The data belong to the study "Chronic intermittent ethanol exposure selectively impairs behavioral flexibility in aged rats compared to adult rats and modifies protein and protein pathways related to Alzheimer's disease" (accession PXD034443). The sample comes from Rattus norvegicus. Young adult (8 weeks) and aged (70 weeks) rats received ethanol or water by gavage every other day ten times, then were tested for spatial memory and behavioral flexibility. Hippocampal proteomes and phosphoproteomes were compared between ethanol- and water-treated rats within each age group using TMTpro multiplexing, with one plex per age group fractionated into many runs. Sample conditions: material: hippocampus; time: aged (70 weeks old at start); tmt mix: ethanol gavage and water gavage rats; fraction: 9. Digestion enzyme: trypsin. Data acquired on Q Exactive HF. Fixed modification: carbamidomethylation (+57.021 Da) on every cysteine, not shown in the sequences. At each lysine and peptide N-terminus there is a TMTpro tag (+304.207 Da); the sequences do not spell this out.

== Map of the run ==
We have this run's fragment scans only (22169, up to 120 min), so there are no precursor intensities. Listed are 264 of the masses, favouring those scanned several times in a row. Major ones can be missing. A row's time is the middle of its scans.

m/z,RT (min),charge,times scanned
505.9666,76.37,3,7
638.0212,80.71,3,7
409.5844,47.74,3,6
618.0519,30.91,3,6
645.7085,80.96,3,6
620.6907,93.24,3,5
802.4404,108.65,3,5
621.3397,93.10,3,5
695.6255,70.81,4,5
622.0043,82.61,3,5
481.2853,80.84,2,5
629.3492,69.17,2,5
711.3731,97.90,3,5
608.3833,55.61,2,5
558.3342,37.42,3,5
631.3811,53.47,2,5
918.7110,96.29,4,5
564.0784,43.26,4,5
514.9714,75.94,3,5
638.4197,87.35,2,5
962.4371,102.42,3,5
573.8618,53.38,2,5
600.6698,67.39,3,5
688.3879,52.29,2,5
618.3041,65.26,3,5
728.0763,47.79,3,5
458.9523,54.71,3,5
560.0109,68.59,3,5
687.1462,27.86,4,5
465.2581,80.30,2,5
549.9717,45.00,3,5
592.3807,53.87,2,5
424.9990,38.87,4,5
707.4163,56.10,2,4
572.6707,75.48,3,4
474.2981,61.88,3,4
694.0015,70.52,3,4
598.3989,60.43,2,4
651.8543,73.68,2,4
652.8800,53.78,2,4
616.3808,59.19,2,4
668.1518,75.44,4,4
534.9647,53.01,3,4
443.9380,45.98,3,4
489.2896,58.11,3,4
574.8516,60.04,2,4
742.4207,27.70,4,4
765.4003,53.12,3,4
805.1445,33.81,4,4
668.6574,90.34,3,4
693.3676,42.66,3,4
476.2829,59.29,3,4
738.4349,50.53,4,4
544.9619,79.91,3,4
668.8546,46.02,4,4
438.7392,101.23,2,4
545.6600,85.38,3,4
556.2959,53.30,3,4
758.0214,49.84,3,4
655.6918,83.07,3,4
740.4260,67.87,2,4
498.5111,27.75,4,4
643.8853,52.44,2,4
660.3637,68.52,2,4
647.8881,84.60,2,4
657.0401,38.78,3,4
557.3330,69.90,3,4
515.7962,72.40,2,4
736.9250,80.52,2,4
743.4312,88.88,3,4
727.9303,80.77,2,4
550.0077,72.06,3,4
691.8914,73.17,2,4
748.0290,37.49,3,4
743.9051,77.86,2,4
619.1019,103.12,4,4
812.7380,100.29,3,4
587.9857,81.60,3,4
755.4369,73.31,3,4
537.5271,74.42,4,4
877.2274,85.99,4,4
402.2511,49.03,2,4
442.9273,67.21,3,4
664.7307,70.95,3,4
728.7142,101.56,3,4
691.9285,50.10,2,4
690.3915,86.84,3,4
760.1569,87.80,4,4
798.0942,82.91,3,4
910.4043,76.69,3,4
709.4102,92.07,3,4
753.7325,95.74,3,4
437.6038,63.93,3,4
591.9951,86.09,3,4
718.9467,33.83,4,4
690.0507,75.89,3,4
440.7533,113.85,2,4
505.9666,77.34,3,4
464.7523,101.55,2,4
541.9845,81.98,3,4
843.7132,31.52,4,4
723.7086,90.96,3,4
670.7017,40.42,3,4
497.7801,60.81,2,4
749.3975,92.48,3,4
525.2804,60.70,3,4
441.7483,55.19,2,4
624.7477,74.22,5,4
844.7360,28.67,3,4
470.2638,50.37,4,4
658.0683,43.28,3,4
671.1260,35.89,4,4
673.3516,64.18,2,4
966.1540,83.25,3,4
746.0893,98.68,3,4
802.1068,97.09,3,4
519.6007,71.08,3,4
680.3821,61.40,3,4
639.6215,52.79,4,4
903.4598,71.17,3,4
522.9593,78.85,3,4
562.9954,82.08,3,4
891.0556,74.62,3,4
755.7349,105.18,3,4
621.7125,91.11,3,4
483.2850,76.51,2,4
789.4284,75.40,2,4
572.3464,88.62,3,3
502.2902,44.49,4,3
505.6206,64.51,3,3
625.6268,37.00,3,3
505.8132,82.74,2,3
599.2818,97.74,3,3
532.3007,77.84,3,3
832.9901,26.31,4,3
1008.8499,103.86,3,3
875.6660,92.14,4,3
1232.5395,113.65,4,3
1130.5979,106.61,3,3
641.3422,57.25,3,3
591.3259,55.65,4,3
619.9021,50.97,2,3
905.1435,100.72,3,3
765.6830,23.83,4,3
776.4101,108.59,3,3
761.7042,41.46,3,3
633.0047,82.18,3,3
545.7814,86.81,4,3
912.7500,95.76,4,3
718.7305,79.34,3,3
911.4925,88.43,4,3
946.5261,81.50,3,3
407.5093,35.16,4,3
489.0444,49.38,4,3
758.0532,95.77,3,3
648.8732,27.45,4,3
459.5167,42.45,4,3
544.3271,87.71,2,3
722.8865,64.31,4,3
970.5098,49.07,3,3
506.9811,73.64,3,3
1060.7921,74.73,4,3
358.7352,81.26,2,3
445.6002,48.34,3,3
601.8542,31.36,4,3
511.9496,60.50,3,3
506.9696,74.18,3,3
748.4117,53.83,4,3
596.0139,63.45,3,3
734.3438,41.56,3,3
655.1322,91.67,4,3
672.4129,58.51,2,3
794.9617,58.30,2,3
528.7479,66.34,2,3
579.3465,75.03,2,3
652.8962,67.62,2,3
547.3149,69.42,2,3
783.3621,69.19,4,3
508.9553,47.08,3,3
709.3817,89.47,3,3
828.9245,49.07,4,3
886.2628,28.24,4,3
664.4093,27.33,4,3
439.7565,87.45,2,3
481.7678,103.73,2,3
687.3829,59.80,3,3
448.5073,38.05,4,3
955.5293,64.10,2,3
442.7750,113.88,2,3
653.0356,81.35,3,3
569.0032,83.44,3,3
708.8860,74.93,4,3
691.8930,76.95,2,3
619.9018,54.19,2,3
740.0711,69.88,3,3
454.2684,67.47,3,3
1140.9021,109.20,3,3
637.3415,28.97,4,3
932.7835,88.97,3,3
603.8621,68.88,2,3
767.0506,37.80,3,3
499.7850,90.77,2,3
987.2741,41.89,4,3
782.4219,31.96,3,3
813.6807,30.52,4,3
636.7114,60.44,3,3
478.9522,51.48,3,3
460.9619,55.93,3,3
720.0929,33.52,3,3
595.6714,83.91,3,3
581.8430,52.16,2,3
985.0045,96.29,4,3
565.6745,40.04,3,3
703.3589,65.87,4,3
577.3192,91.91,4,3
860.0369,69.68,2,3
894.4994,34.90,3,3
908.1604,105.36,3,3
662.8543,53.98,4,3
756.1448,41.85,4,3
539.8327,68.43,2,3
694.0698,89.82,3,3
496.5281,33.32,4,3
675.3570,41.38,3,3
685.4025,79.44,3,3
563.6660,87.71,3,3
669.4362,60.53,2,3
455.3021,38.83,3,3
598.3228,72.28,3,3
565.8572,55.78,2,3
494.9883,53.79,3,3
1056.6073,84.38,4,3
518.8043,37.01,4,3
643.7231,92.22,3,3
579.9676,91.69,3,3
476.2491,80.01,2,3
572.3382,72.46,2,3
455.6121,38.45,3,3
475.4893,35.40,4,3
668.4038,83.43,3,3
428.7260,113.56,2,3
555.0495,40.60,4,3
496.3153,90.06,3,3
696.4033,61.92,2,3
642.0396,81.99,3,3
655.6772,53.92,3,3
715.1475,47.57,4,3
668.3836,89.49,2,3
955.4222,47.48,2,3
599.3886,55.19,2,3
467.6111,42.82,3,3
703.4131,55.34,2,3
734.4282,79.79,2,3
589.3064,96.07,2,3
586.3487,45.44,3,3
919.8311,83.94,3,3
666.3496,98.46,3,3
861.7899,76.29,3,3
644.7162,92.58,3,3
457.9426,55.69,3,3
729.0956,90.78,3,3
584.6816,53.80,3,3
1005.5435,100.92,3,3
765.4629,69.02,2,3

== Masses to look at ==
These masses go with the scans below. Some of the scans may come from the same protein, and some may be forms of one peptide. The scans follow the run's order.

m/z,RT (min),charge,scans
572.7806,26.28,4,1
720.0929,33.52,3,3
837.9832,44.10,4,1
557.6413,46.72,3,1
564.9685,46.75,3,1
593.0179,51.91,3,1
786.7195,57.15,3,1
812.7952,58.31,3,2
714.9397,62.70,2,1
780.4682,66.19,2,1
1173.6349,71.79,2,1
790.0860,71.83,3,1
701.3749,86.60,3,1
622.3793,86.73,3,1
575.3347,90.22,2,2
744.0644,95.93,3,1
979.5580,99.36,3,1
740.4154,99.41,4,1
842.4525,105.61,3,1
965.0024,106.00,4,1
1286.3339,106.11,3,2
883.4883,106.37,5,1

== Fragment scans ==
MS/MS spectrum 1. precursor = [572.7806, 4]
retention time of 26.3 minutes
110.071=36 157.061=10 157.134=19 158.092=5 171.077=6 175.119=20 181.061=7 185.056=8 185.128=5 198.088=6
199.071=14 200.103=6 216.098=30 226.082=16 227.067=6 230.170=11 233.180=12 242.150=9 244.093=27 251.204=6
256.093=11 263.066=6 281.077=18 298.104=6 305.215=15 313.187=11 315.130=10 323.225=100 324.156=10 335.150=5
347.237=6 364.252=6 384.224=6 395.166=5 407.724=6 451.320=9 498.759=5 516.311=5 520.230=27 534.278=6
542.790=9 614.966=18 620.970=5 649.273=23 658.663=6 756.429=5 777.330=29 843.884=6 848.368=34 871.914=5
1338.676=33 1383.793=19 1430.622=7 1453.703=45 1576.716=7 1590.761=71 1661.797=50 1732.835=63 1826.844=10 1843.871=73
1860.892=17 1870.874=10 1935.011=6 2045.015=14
Putative IDs:
1. NEAIQAAHDSVAQEGQCR 0.90
Protein: Ubiquitin carboxyl-terminal hydrolase isozyme L1 (Uchl1, Q00981)
Labelled peaks:
- 110.071: immonium H
- 848.368: y_7+
- 777.330: y_6+
- 520.230: y_4+
- 649.273: y_5+
- 175.119: y_1+
- 305.215: intact tag
- 335.150: y_2+
- 158.092: y_1-NH3+

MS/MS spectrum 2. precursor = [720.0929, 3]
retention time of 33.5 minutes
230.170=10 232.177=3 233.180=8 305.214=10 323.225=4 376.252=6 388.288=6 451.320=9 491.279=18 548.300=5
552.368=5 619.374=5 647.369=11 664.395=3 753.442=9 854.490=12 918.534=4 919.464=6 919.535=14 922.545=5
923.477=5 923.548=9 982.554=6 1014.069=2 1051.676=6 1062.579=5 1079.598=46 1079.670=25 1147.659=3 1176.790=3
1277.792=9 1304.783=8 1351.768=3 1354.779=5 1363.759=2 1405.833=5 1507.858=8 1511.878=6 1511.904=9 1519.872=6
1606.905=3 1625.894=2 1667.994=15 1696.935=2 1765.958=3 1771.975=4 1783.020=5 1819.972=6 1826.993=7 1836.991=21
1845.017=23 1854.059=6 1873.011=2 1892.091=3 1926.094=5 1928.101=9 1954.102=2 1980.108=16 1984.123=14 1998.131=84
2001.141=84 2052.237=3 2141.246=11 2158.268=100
Putative IDs:
1. ADGVKPQTNSTK 0.99
Protein: Calcium/calmodulin-dependent protein kinase type II subunit beta (Camk2b, P08413)
Labelled peaks:
- 2158.268: parent+
- 1079.598: y_7+
- 1079.670: b_5+
- 491.279: b_2+
- 1667.994: y_10+
- 854.490: y_5+
- 647.369: b_4+
- 305.214: intact tag
- 1511.904: y_8+
- 451.320: y_1+
- 753.442: y_4+
- 1304.783: b_7+
- 1051.676: a_5+
- 982.554: y_6+
- 376.252: b_1+
- 1519.872: b_9+
- 552.368: y_2+
- 619.374: a_4+
- 1783.020: y_11+
- 1405.833: b_8+
- 548.300: b_3+
- 1062.579: y_7-NH3+
- 1606.905: b_10+

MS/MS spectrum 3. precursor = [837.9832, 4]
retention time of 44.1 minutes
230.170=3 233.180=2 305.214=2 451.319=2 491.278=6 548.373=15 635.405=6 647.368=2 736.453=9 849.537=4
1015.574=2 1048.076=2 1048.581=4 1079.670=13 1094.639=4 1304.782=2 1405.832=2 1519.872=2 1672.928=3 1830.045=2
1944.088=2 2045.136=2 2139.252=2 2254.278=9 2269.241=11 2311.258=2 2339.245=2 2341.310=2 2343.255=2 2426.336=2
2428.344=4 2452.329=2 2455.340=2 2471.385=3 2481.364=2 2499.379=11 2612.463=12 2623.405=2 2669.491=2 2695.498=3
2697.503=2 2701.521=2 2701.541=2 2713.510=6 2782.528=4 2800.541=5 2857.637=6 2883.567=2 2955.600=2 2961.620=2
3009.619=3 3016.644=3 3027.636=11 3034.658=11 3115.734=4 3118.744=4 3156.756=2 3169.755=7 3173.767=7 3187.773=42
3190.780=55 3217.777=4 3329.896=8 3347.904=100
Compared with scan 2, the neutral mass is about 1190.65 Da heavier. Shared peaks include that scan's b_2+, b_4+, b_5+, b_7+, b_8+, b_9+ and y_1+. Moved by the same mass: scan 2's y_4+ to 1944.088 (y_13+ here), y_5+ to 2045.136 (y_14+ here).
Putative IDs:
1. ADGVKPQTNSTKN[+0.9840]SSAITSPK 0.90
Protein: Calcium/calmodulin-dependent protein kinase type II subunit beta (Camk2b, P08413)
Labelled peaks:
- 548.373: y_2+
- 1079.670: b_5+
- 736.453: y_4+
- 491.278: b_2+
- 635.405: y_3+
- 1094.639: y_8+
- 849.537: y_5+
- 647.368: b_4+
- 2697.503: b_18-NH3+
- 305.214: intact tag
- 451.319: y_1+
- 1304.782: b_7+
- 2045.136: y_14+
- 1519.872: b_9+
- 1830.045: y_12+
- 1405.832: b_8+
- 1944.088: y_13+

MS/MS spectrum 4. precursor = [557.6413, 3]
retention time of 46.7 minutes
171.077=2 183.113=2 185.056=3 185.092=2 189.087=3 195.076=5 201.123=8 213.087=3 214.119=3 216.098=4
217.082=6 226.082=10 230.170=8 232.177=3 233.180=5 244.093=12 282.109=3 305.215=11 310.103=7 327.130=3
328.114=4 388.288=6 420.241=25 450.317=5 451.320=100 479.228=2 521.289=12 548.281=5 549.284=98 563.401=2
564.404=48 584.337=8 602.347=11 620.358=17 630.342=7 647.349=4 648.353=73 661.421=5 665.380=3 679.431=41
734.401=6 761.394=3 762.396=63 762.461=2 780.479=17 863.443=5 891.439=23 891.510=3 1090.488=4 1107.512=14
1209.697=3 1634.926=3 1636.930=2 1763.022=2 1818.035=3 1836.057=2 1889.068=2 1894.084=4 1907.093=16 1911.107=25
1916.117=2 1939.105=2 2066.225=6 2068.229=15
Putative IDs:
1. DEVNETDLK 0.99
Protein: Amino acid transporter heavy chain SLC3A2 (Slc3a2, Q794F9)
Labelled peaks:
- 451.320: y_1+
- 549.284: b_2+
- 648.353: b_3+
- 762.396: b_4+
- 564.404: y_2+
- 679.431: y_3+
- 420.241: b_1+
- 891.439: b_5+
- 780.479: y_4+
- 620.358: a_3+
- 1107.512: b_7+
- 244.093: int(NE)
- 521.289: a_2+
- 305.215: intact tag
- 226.082: int(NE-H2O)
- 630.342: b_3-H2O+
- 734.401: a_4+
- 217.082: int(TD)
- 863.443: a_5+
- 661.421: y_3-H2O+
- 216.098: int(NE-CO)
- 1090.488: b_7-NH3+
- 214.119: int(VN)
- 189.087: int(TD-CO)
- 891.510: y_5-H2O+
- 762.461: y_4-H2O+

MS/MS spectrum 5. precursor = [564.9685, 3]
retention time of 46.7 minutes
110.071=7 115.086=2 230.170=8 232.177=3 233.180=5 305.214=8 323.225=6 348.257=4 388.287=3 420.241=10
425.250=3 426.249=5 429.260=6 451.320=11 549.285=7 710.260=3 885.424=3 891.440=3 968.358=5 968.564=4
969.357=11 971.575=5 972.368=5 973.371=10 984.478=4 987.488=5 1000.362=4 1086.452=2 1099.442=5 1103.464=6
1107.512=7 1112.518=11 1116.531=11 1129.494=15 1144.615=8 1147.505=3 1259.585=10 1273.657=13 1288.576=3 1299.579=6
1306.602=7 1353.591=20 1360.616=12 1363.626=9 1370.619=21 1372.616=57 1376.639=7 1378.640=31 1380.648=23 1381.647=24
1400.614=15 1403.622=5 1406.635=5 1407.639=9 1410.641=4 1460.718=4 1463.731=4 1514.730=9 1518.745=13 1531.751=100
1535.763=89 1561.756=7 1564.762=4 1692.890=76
Putative IDs:
1. DEVNETDLK with a sodium ion in place of a proton (+21.982 Da) (unlocalised) 0.40
Protein: Amino acid transporter heavy chain SLC3A2 (Slc3a2, Q794F9), if the peptide is right
Labelled peaks:
- 1692.890: parent+
- 1129.494: b_7+
- 1273.657: y_8+
- 451.320: y_1+
- 420.241: b_1+
- 1144.615: y_7+
- 305.214: intact tag
- 549.285: b_2+
- 891.440: b_5+

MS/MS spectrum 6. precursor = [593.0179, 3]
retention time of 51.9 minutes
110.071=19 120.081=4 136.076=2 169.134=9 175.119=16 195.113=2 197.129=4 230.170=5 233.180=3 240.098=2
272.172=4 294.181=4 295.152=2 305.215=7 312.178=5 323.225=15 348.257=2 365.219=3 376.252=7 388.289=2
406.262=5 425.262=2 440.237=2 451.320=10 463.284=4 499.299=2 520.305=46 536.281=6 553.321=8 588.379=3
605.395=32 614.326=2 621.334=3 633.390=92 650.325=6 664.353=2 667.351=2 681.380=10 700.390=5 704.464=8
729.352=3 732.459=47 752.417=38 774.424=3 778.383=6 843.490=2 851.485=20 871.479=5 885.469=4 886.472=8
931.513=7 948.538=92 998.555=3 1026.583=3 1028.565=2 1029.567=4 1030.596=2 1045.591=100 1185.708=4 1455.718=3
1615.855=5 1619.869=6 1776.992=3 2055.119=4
Putative IDs:
1. TGGIVPPVAQQLHR 0.99
Protein: tRNA N6-adenosine threonylcarbamoyltransferase, mitochondrial (Osgepl1, Q4V7F3)
Labelled peaks:
- 1045.591: y_9+
- 633.390: b_4+
- 948.538: y_8+
- 732.459: b_5+
- 520.305: b_3+
- 752.417: y_6+
- 605.395: a_4+
- 851.485: y_7+
- 110.071: immonium H
- 175.119: y_1+
- 681.380: y_5+
- 169.134: int(VP-CO)
- 704.464: a_5+
- 553.321: y_4+
- 305.215: intact tag
- 931.513: y_8-NH3+
- 312.178: y_2+
- 406.262: b_1+
- 197.129: int(VP)
- 294.181: int(VPP)
- 463.284: b_2+
- 365.219: int(PPVA)
- 621.334: int(PPVAQQ)
- 1028.565: y_9-NH3+
- 425.262: y_3+
- 195.113: int(PP)
- 664.353: y_5-NH3+
- 295.152: y_2-NH3+

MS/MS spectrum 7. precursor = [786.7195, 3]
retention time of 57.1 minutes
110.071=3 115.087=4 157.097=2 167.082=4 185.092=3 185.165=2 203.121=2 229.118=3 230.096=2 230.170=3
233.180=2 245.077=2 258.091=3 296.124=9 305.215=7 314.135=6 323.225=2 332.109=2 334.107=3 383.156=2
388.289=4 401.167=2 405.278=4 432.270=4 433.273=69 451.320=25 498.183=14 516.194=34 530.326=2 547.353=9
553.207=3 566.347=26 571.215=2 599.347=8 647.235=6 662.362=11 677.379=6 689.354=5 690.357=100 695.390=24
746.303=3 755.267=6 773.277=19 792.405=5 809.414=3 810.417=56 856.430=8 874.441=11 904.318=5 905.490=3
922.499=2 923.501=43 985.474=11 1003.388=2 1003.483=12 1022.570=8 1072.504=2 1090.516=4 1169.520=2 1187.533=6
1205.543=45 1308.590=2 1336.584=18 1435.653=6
Putative IDs:
1. QPCPSESDMVIDEDK 0.99
Protein: PC4 and SFRS1-interacting protein (Psip1, Q812D1)
Labelled peaks:
- 690.357: b_3+
- 433.273: b_1+
- 810.417: y_4+
- 1205.543: b_8+
- 923.501: y_5+
- 516.194: int(PSESD)
- 566.347: y_2+
- 451.320: y_1+
- 695.390: y_3+
- 1336.584: b_9+
- 1003.483: b_6+
- 874.441: b_5+
- 662.362: a_3+
- 985.474: b_6-H2O+
- 296.124: int(PSE-H2O)
- 1022.570: y_6+
- 856.430: b_5-H2O+
- 305.215: intact tag
- 647.235: int(PSESDM)
- 1187.533: b_8-H2O+
- 677.379: y_3-H2O+
- 314.135: int(PSE)
- 1435.653: b_10+
- 792.405: y_4-H2O+
- 1090.516: b_7+
- 167.082: int(PS-H2O)
- 405.278: a_1+
- 258.091: int(PC)
- 229.118: int(ID)
- 905.490: y_5-H2O+
- 185.092: int(PS)
- 334.107: int(SDM)
- 401.167: int(PSES)
- 245.077: int(DE)
- 1308.590: a_9+
- 1072.504: b_7-H2O+
- 571.215: int(PCPSE)
- 332.109: int(ESD)
- 230.096: int(PC-CO)
- 157.097: int(PS-CO)
- 530.326: b_2+

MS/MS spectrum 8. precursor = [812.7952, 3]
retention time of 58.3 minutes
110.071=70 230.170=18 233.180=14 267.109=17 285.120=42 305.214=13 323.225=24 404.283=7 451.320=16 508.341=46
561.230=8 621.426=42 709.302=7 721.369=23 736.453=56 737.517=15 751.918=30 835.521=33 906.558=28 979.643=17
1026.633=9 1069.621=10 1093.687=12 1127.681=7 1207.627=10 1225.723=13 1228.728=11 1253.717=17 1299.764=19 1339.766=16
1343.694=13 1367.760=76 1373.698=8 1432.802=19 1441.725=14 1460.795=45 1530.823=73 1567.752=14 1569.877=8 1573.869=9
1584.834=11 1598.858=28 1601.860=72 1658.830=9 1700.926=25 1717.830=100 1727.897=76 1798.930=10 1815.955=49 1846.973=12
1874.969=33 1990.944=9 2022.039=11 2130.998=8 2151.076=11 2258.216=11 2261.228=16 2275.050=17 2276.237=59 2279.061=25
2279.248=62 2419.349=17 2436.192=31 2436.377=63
Putative IDs:
1. KLENCNYAVDLGK 0.99
Protein: Lymphocyte cytosolic protein 1 (Lcp1, A0A8I6G984)
Labelled peaks:
- 1367.760: b_6+
- 1530.823: b_7+
- 1601.860: b_8+
- 2436.377: parent+
- 736.453: y_4+
- 1815.955: b_10+
- 508.341: y_2+
- 621.426: y_3+
- 835.521: y_5+
- 906.558: y_6+
- 1700.926: b_9+
- 979.643: b_3+
- 1253.717: b_5+
- 1339.766: a_6+
- 451.320: y_1+
- 737.517: b_1+
- 305.214: intact tag
- 1343.694: y_9+
- 1225.723: a_5+
- 1093.687: b_4+
- 1584.834: b_8-NH3+
- 1069.621: y_7+
- 1798.930: b_10-NH3+
- 1573.869: a_8+

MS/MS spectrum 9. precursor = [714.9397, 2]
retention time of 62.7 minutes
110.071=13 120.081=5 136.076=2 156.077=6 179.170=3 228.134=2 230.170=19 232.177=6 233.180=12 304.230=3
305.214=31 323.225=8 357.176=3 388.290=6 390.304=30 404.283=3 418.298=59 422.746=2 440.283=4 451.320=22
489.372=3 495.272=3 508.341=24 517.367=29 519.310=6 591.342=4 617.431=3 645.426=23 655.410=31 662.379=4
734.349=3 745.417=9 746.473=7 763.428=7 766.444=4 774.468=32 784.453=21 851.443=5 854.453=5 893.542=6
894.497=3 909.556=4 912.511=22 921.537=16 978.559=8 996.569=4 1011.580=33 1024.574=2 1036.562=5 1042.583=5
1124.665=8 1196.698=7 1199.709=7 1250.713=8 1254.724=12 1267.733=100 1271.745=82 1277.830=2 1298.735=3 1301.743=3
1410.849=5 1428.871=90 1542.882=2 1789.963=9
Putative IDs:
1. IVQEFGK 0.99
Protein: STAM-binding protein (Stambp, Q8R424)
Labelled peaks:
- 1428.871: parent+
- 418.298: b_1+
- 1011.580: y_6+
- 774.468: b_4+
- 305.214: intact tag
- 655.410: y_3+
- 390.304: a_1+
- 517.367: b_2+
- 508.341: y_2+
- 645.426: b_3+
- 451.320: y_1+
- 912.511: y_5+
- 784.453: y_4+
- 921.537: b_5+
- 978.559: b_6+
- 746.473: a_4+
- 893.542: a_5+
- 120.081: immonium F
- 766.444: y_4-H2O+
- 617.431: a_3+
- 489.372: a_2+
- 894.497: y_5-H2O+
- 357.176: int(VQE)
- 228.134: int(VQ)

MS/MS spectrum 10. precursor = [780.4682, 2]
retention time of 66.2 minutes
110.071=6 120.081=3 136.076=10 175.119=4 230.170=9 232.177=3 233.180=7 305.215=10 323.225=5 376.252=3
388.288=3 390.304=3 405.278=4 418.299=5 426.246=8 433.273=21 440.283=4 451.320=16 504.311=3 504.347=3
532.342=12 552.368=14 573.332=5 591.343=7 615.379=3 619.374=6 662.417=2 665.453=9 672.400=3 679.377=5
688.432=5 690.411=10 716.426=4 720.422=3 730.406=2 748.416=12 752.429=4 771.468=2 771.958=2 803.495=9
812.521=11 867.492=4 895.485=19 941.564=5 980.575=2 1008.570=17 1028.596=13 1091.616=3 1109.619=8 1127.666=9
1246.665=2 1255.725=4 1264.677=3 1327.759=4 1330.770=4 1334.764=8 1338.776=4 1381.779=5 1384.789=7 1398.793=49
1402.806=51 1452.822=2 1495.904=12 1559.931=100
Putative IDs:
1. QVSEFLTK 0.99
Protein: Inositol hexakisphosphate and diphosphoinositol-pentakisphosphate kinase 1 (Ppip5k1, P0C644)
Labelled peaks:
- 1559.931: parent+
- 433.273: b_1+
- 895.485: b_5+
- 1008.570: b_6+
- 451.320: y_1+
- 552.368: y_2+
- 1028.596: y_6+
- 748.416: b_4+
- 532.342: b_2+
- 812.521: y_4+
- 305.215: intact tag
- 665.453: y_3+
- 1127.666: y_7+
- 1109.619: b_7+
- 619.374: b_3+
- 941.564: y_5+
- 405.278: a_1+
- 867.492: a_5+
- 1091.616: b_7-H2O+
- 720.422: a_4+
- 504.347: a_2+
- 120.081: immonium F
- 771.468: parent-H2O++
- 771.958: parent-NH3++
- 980.575: a_6+
- 730.406: b_4-H2O+

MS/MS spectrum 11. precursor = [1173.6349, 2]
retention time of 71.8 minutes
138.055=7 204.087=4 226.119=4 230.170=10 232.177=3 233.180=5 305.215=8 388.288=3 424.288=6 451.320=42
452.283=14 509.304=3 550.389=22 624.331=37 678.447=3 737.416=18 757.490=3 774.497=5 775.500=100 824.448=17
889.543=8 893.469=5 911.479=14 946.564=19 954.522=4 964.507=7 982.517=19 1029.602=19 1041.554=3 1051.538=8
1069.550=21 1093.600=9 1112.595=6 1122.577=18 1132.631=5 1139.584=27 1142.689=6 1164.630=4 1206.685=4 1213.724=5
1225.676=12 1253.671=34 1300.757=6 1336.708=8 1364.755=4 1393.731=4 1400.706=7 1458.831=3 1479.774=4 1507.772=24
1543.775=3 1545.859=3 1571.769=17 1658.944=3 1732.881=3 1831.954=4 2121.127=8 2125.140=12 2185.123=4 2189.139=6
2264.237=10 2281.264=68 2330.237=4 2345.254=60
Putative IDs:
1. FGDLSSASAIM[+15.9949]GNPQVK 0.99
Protein: Hemoglobin subunit beta-2 (P11517) (or a close relative)
Labelled peaks:
- 775.500: y_4+
- 451.320: y_1+
- 624.331: b_3+
- 1253.671: b_10+
- 1507.772: b_13-CH4SO+
- 550.389: y_2+
- 1069.550: b_8+
- 982.517: b_7+
- 1029.602: y_7-CH4SO+
- 946.564: y_6+
- 1122.577: b_9-H2O+
- 737.416: b_4+
- 1571.769: b_13+
- 824.448: b_5+
- 452.283: b_1+
- 911.479: b_6+
- 1225.676: a_10+
- 1093.600: y_7+
- 305.215: intact tag
- 889.543: y_5+
- 1336.708: b_11-CH4SO+
- 1051.538: b_8-H2O+
- 964.507: b_7-H2O+
- 1400.706: b_11+
- 424.288: a_1+
- 1142.689: y_8-CH4SO+
- 1300.757: y_10-CH4SO+
- 893.469: b_6-H2O+
- 1213.724: y_9-CH4SO+
- 1364.755: y_10+
- 954.522: a_7+
- 1393.731: b_12-CH4SO+
- 1206.685: y_8+
- 226.119: int(PQ)
- 1164.630: parent-H2O++
- 1831.954: b_16-CH4SO+
- 678.447: y_3+
- 1543.775: a_13+
- 1658.944: y_14-CH4SO+
- 509.304: b_2+
- 1545.859: y_13-CH4SO+
- 1458.831: y_12-CH4SO+
- 757.490: y_4-H2O+
- 1041.554: a_8+
- 1732.881: b_15-CH4SO+

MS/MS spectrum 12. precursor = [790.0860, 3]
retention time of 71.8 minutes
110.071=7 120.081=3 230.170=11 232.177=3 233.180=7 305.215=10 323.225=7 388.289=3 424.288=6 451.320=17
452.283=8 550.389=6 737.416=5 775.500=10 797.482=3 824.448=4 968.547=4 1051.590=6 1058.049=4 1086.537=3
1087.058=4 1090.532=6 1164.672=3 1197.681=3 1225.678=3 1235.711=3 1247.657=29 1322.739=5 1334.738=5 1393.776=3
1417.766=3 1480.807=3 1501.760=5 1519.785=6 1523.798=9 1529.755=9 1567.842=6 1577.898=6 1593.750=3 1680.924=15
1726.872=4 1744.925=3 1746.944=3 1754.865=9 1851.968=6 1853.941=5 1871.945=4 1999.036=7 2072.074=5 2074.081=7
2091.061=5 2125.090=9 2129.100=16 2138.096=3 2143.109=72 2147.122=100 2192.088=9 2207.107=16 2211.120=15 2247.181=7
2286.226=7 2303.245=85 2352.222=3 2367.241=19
Putative IDs: unidentified

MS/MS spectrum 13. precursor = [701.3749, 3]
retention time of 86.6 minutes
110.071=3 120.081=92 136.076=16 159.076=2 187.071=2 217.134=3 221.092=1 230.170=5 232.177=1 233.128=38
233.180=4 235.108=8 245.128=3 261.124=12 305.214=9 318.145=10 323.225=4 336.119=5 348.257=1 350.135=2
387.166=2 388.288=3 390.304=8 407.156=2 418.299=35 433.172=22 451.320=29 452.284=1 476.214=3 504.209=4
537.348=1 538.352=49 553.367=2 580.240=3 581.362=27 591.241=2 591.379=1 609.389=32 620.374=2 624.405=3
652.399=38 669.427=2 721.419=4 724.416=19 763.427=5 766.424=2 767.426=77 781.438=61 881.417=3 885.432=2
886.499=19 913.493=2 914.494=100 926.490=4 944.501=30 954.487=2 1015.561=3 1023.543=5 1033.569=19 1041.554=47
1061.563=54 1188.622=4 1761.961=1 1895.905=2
Putative IDs:
1. IYAN[+0.9840]FFPYGDASK 0.99
Protein: Neuron-specific calcium-binding protein hippocalcin (Hpca, P84076) (or a close relative)
Labelled peaks:
- 914.494: b_5+
- 120.081: immonium F
- 767.426: b_4+
- 781.438: y_5+
- 1061.563: b_6+
- 538.352: y_2+
- 1041.554: y_7+
- 652.399: b_3+
- 233.128: int(PY-CO)
- 418.299: b_1+
- 609.389: y_3+
- 944.501: y_6+
- 451.320: y_1+
- 581.362: b_2+
- 433.172: int(PYGD)
- 886.499: a_5+
- 724.416: y_4+
- 1033.569: a_6+
- 136.076: immonium Y
- 261.124: int(PY)
- 318.145: int(PYG)
- 305.214: intact tag
- 235.108: int(YA)
- 390.304: a_1+
- 1023.543: y_7-H2O+
- 763.427: y_5-H2O+
- 336.119: int(YGD)
- 1188.622: y_8+
- 504.209: int(PYGDA)
- 926.490: y_6-H2O+
- 245.128: int(FP)
- 624.405: a_3+
- 217.134: int(FP-CO)
- 187.071: int(AN[+0.9840])
- 553.367: a_2+
- 159.076: int(AS)
- 407.156: int(YGDA)
- 591.241: int(PYGDAS)
- 350.135: int(YAN[+0.9840])
- 591.379: y_3-H2O+
- 221.092: int(YG)

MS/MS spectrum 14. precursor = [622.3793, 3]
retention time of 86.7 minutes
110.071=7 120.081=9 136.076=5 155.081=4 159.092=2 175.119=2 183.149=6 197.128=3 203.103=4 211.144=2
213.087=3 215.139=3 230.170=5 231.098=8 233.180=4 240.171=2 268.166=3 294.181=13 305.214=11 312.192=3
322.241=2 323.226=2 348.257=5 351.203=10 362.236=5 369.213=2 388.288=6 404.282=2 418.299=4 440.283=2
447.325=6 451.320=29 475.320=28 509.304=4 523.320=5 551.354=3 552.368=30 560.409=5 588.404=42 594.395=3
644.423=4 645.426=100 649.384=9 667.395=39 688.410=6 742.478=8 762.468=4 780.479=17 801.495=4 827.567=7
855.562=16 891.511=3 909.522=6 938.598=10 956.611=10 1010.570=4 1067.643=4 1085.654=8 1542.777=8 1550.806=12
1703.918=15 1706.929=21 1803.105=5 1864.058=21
Putative IDs:
1. GLIGPLTELDTK 0.99
Protein: Transcriptional adapter 3 (Tada3, Q4V8F5)
Labelled peaks:
- 645.426: b_4+
- 588.404: b_3+
- 667.395: y_3+
- 552.368: y_2+
- 451.320: y_1+
- 475.320: b_2+
- 780.479: y_4+
- 855.562: b_6+
- 294.181: int(PLT-H2O)
- 305.214: intact tag
- 956.611: b_7+
- 938.598: b_7-H2O+
- 649.384: y_3-H2O+
- 742.478: b_5+
- 1085.654: b_8+
- 231.098: int(TE)
- 827.567: a_6+
- 183.149: int(PL-CO)
- 447.325: a_2+
- 909.522: y_5+
- 362.236: b_1+
- 560.409: a_3+
- 762.468: y_4-H2O+
- 155.081: int(GP)
- 1010.570: y_6+
- 203.103: int(TE-CO)
- 1067.643: b_8-H2O+
- 213.087: int(TE-H2O)
- 215.139: int(LT)
- 891.511: y_5-H2O+
- 312.192: int(PLT)
- 197.128: int(LT-H2O)
- 268.166: int(IGP)
- 211.144: int(PL)
- 369.213: int(GPLT)

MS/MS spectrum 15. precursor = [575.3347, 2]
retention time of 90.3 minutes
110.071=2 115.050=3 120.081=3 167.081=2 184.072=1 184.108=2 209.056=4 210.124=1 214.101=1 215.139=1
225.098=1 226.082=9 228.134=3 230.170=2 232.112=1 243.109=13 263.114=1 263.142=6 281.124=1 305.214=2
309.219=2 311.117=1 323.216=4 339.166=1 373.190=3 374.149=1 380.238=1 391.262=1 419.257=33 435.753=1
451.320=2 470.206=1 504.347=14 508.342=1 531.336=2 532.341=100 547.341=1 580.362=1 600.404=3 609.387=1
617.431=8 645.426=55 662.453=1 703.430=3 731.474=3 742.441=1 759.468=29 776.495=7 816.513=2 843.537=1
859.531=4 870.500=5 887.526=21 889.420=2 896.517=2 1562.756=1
Putative IDs:
1. NLINQML 0.95
Protein: Calcium/calmodulin-dependent protein kinase type II subunit beta (Camk2b, P08413) (or a close relative)
Labelled peaks:
- 532.341: b_2+
- 645.426: b_3+
- 419.257: b_1+
- 759.468: b_4+
- 887.526: b_5+
- 504.347: a_2+
- 243.109: int(NQ)
- 617.431: a_3+
- 263.142: y_2+
- 870.500: b_5-NH3+
- 859.531: a_5+
- 228.134: int(IN)
- 731.474: a_4+
- 373.190: y_3-H2O+
- 305.214: intact tag
- 374.149: int(NQM)
- 391.262: a_1+
- 742.441: b_4-NH3+

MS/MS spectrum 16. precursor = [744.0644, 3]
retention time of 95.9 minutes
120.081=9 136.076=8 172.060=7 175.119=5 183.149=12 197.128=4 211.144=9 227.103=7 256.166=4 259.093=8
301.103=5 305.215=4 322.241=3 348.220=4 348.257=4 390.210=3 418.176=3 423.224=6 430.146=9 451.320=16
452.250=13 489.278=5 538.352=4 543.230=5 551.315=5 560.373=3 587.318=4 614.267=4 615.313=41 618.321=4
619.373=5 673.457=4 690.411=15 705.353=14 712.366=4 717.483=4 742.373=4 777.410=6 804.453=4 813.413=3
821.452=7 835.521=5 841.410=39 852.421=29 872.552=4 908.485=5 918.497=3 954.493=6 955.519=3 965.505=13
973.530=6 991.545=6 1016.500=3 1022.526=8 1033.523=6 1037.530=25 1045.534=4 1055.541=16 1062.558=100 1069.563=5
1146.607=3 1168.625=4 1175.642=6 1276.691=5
Putative IDs:
1. M[+15.9949]YPELTLPLFSEVSQR 0.99
Protein: FRY microtubule binding protein (Fry, A0A096MKB4)
Labelled peaks:
- 1062.558: y_9+
- 615.313: b_2+
- 841.410: b_4+
- 852.421: y_7+
- 1037.530: b_6-H2O+
- 1055.541: b_6+
- 705.353: y_6+
- 452.250: b_1+
- 965.505: y_8+
- 183.149: int(LP-CO)
- 211.144: int(LP)
- 120.081: immonium F
- 136.076: immonium Y
- 227.103: int(PE)
- 954.493: b_5+
- 1175.642: y_10+
- 991.545: b_6-CH4SO+
- 777.410: b_4-CH4SO+
- 489.278: y_4+
- 551.315: b_2-CH4SO+
- 1276.691: y_11+
- 175.119: y_1+
- 305.215: intact tag
- 712.366: b_3+
- 1168.625: b_7+
- 618.321: y_5+
- 1045.534: y_9-NH3+
- 587.318: a_2+
- 390.210: y_3+
- 813.413: a_4+

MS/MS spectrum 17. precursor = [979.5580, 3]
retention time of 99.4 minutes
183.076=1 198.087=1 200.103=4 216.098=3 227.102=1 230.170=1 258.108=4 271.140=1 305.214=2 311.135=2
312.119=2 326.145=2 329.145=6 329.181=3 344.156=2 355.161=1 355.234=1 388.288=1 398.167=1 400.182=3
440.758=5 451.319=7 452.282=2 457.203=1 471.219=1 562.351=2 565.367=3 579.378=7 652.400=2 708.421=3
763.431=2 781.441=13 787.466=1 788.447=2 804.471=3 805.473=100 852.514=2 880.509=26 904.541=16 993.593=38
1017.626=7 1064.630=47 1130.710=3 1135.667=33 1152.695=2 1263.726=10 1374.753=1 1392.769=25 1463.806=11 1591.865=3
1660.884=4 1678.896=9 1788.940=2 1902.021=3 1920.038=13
Putative IDs:
1. FLSEVLAAQEAQSQLLVPEQK 0.99
Protein: Inositol polyphosphate 5-phosphatase OCRL (Ocrl, D3ZGS3)
Labelled peaks:
- 805.473: y_4+
- 1064.630: b_7+
- 993.593: b_6+
- 1135.667: b_8+
- 880.509: b_5+
- 1392.769: b_10+
- 904.541: y_5+
- 781.441: b_4+
- 1920.038: b_15+
- 1463.806: b_11+
- 1263.726: b_9+
- 1678.896: b_13+
- 579.378: y_2+
- 1017.626: y_6+
- 451.319: y_1+
- 329.145: int(AQE)
- 200.103: int(AQ)
- 258.108: int(QE)
- 1660.884: b_13-H2O+
- 708.421: y_3+
- 565.367: b_2+
- 216.098: int(QS)
- 1902.021: b_15-H2O+
- 400.182: int(AAQE)
- 1130.710: y_7+
- 329.181: int(SQL)
- 1591.865: b_12+
- 452.282: b_1+
- 652.400: b_3+
- 562.351: y_2-NH3+
- 763.431: b_4-H2O+
- 788.447: y_4-NH3+
- 311.135: int(AQE-H2O)
- 852.514: a_5+
- 344.156: int(QSQ)
- 326.145: int(QSQ-H2O)
- 1788.940: b_14-H2O+
- 305.214: intact tag
- 1374.753: b_10-H2O+
- 457.203: int(QEAQ)
- 227.102: int(PE)
- 271.140: int(AAQ)
- 355.161: int(PEQ)
- 355.234: int(QLL)
- 198.087: int(QS-H2O)
- 787.466: y_4-H2O+

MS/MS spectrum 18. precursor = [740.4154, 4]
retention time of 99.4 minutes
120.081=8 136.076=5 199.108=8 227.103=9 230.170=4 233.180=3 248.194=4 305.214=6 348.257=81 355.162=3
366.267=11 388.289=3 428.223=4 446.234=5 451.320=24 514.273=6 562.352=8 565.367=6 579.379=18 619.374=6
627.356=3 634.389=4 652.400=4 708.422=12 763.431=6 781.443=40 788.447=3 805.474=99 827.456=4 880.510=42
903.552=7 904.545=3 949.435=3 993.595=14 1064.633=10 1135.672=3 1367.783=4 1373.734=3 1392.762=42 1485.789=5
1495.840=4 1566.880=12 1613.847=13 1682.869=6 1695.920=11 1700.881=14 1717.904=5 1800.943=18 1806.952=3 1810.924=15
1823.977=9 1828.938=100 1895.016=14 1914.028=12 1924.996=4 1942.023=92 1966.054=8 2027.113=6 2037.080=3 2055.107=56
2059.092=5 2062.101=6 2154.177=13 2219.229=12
Putative IDs: none found

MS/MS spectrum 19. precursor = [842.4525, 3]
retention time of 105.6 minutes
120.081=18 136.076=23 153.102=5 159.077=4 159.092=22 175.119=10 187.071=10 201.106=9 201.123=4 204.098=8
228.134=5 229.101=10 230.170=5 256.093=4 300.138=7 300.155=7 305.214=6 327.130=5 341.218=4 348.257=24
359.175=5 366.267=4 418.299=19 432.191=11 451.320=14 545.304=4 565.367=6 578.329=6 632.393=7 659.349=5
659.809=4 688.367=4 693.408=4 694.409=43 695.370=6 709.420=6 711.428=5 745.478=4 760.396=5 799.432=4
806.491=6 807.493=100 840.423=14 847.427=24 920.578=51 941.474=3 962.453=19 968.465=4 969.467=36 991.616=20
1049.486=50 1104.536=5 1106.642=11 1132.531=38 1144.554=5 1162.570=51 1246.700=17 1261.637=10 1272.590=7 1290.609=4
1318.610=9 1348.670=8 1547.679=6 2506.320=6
Putative IDs:
1. IFELLADASVISDSTNGALER 0.99
Protein: FRY microtubule binding protein (Fry, A0A096MKB4)
Labelled peaks:
- 807.493: b_4+
- 920.578: b_5+
- 1162.570: y_11+
- 1049.486: y_10+
- 694.409: b_3+
- 847.427: y_8+
- 991.616: b_6+
- 962.453: y_9+
- 418.299: b_1+
- 120.081: immonium F
- 1246.700: b_9-H2O+
- 1106.642: b_7+
- 187.071: int(AD)
- 1261.637: y_12+
- 175.119: y_1+
- 1348.670: y_13+
- 300.155: int(LAD)
- 565.367: b_2+
- 305.214: intact tag
- 659.349: y_6+
- 1144.554: y_11-H2O+
- 760.396: y_7+
- 201.123: int(IS)
- 545.304: y_5+
- 159.077: int(AS)

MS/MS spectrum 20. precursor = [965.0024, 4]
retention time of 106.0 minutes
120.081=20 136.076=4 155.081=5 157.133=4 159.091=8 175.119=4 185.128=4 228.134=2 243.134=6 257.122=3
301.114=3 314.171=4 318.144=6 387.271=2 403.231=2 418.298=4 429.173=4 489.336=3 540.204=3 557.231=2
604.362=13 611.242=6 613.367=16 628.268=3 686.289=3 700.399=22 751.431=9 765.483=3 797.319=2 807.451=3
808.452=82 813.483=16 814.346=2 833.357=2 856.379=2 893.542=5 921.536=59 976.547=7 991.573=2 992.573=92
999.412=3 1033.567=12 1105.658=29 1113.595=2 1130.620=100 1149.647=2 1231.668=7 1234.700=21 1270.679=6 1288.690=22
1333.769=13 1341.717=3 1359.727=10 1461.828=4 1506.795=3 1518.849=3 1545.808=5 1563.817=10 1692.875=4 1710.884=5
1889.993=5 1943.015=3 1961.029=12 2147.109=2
Putative IDs:
1. LADFGLAIEVQGDQQAWFGFAGTPGYLSPEVLR 0.99
Protein: Calcium/calmodulin-dependent protein kinase type II subunit beta (Camk2b, P08413) (or a close relative)
Labelled peaks:
- 1130.620: y_10+
- 992.573: b_7+
- 808.452: b_5+
- 921.536: b_6+
- 1105.658: b_8+
- 1288.690: y_12+
- 700.399: y_6+
- 1234.700: b_9+
- 120.081: immonium F
- 613.367: y_5+
- 813.483: y_7+
- 604.362: b_3+
- 1333.769: b_10+
- 1033.567: y_9+
- 1961.029: b_16+
- 1359.727: y_13+
- 1563.817: y_15+
- 751.431: b_4+
- 159.091: immonium W
- 976.547: y_8+
- 1231.668: y_11+
- 318.144: int(PGY)
- 1270.679: y_12-H2O+
- 243.134: int(IE)
- 1710.884: y_16+
- 1545.808: y_15-H2O+
- 155.081: int(PG)
- 1889.993: b_15+
- 893.542: a_6+
- 157.133: int(LA-CO)
- 418.298: b_1+
- 175.119: y_1+
- 185.128: int(LA)
- 429.173: int(QGDQ)
- 136.076: immonium Y
- 1692.875: y_16-H2O+
- 1461.828: b_11+
- 314.171: int(AIE)
- 1341.717: y_13-H2O+
- 257.122: int(QQ)
- 1943.015: b_16-H2O+
- 1518.849: b_12+
- 301.114: int(QGD)
- 489.336: b_2+
- 1506.795: y_14+
- 387.271: y_3+
- 2147.109: b_17+
- 228.134: int(VQ)
- 1113.595: y_10-NH3+

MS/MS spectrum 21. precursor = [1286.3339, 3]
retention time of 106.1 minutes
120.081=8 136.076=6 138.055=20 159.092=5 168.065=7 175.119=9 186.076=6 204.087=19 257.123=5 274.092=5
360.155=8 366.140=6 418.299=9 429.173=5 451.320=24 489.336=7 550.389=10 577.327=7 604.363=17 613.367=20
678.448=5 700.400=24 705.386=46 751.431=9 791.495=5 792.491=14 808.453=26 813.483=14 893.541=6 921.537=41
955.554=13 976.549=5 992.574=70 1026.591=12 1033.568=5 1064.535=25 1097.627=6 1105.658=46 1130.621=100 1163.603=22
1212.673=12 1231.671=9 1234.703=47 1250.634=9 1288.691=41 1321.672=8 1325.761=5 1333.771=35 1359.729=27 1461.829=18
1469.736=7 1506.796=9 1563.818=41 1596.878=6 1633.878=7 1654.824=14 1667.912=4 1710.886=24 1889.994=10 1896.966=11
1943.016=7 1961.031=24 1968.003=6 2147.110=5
Same neutral mass as scan 20, in a different charge state and at about the same time. Shared peaks include that scan's y_9+, y_10+, y_11+, y_12+, y_13+, y_14+, y_15+ and y_16+.
Putative IDs:
1. LADFGLAIEVQGDQQAWFGFAGTPGYLSPEVLR 0.99
Protein: Calcium/calmodulin-dependent protein kinase type II subunit beta (Camk2b, P08413) (or a close relative)
Labelled peaks:
- 1130.621: y_10+
- 992.574: b_7+
- 1234.703: b_9+
- 1105.658: b_8+
- 1288.691: y_12+
- 921.537: b_6+
- 1563.818: y_15+
- 1333.771: b_10+
- 1359.729: y_13+
- 808.453: b_5+
- 1710.886: y_16+
- 1961.031: b_16+
- 700.400: y_6+
- 613.367: y_5+
- 1461.829: b_11+
- 604.363: b_3+
- 813.483: y_7+
- 1896.966: y_17+
- 1889.994: b_15+
- 1506.796: y_14+
- 418.299: b_1+
- 1231.671: y_11+
- 175.119: y_1+
- 751.431: b_4+
- 120.081: immonium F
- 1633.878: b_13+
- 1943.016: b_16-H2O+
- 489.336: b_2+
- 893.541: a_6+
- 136.076: immonium Y
- 1968.003: y_18+
- 2147.110: b_17+
- 159.092: immonium W
- 257.123: int(QQ)
- 976.549: y_8+
- 1033.568: y_9+
- 429.173: int(QGDQ)

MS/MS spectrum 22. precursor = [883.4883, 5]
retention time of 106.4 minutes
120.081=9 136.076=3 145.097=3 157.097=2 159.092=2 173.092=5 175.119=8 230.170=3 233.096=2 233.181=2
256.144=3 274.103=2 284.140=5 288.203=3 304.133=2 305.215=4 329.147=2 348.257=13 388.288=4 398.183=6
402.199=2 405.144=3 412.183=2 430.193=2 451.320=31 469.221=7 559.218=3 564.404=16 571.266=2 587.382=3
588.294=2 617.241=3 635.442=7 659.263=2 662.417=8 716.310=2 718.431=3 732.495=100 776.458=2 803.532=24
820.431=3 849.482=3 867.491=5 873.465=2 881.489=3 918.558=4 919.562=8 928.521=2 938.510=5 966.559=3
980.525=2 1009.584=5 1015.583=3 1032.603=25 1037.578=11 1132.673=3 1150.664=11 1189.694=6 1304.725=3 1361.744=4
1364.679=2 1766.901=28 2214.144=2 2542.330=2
Putative IDs: unknown

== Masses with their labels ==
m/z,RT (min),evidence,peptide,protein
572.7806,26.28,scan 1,NEAIQAAHDSVAQEGQCR,Uchl1
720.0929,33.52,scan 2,ADGVKPQTNSTK,Camk2b
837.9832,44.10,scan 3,ADGVKPQTNSTKN[+0.9840]SSAITSPK,Camk2b
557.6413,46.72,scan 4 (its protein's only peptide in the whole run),DEVNETDLK,Slc3a2 (rests on one peptide)
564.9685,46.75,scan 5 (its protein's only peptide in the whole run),DEVNETDLK with a sodium ion in place of a proton (+21.982 Da) (unlocalised) (only a guess),"Slc3a2, if the peptide is right (rests on one peptide)"
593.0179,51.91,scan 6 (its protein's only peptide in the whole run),TGGIVPPVAQQLHR,Osgepl1 (rests on one peptide)
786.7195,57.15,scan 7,QPCPSESDMVIDEDK,Psip1
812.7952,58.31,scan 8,KLENCNYAVDLGK,Lcp1
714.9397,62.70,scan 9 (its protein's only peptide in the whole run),IVQEFGK,Stambp (rests on one peptide)
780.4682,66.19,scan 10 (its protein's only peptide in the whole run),QVSEFLTK,Ppip5k1 (rests on one peptide)
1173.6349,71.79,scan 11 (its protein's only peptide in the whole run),FGDLSSASAIM[+15.9949]GNPQVK,Hemoglobin subunit beta-2 (P11517) (or a close relative) (rests on one peptide)
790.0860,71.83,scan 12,not assigned,-
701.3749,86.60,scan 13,IYAN[+0.9840]FFPYGDASK,Hpca (or a close relative)
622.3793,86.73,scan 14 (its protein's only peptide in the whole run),GLIGPLTELDTK,Tada3 (rests on one peptide)
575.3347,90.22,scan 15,NLINQML,Camk2b (or a close relative)
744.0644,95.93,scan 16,M[+15.9949]YPELTLPLFSEVSQR,Fry
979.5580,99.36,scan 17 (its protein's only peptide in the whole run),FLSEVLAAQEAQSQLLVPEQK,Ocrl (rests on one peptide)
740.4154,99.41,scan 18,not assigned,-
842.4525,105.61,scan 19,IFELLADASVISDSTNGALER,Fry
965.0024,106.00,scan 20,LADFGLAIEVQGDQQAWFGFAGTPGYLSPEVLR,Camk2b (or a close relative)
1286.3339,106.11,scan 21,LADFGLAIEVQGDQQAWFGFAGTPGYLSPEVLR,Camk2b (or a close relative)
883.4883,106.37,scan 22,not assigned,-

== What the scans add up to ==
- Scans 2, 3, 15, 20 and 21: 4 peptides of Calcium/calmodulin-dependent protein kinase type II subunit beta (Camk2b, P08413). These scans cover residues 155-187, 247-253 and 349-369 of its 542 residues. 2 of the peptides could also come from a close relative.
- Scans 16 and 19: 2 peptides of FRY microtubule binding protein (Fry, A0A096MKB4). These scans cover residues 1080-1100 and 1373-1388 of its 3056 residues.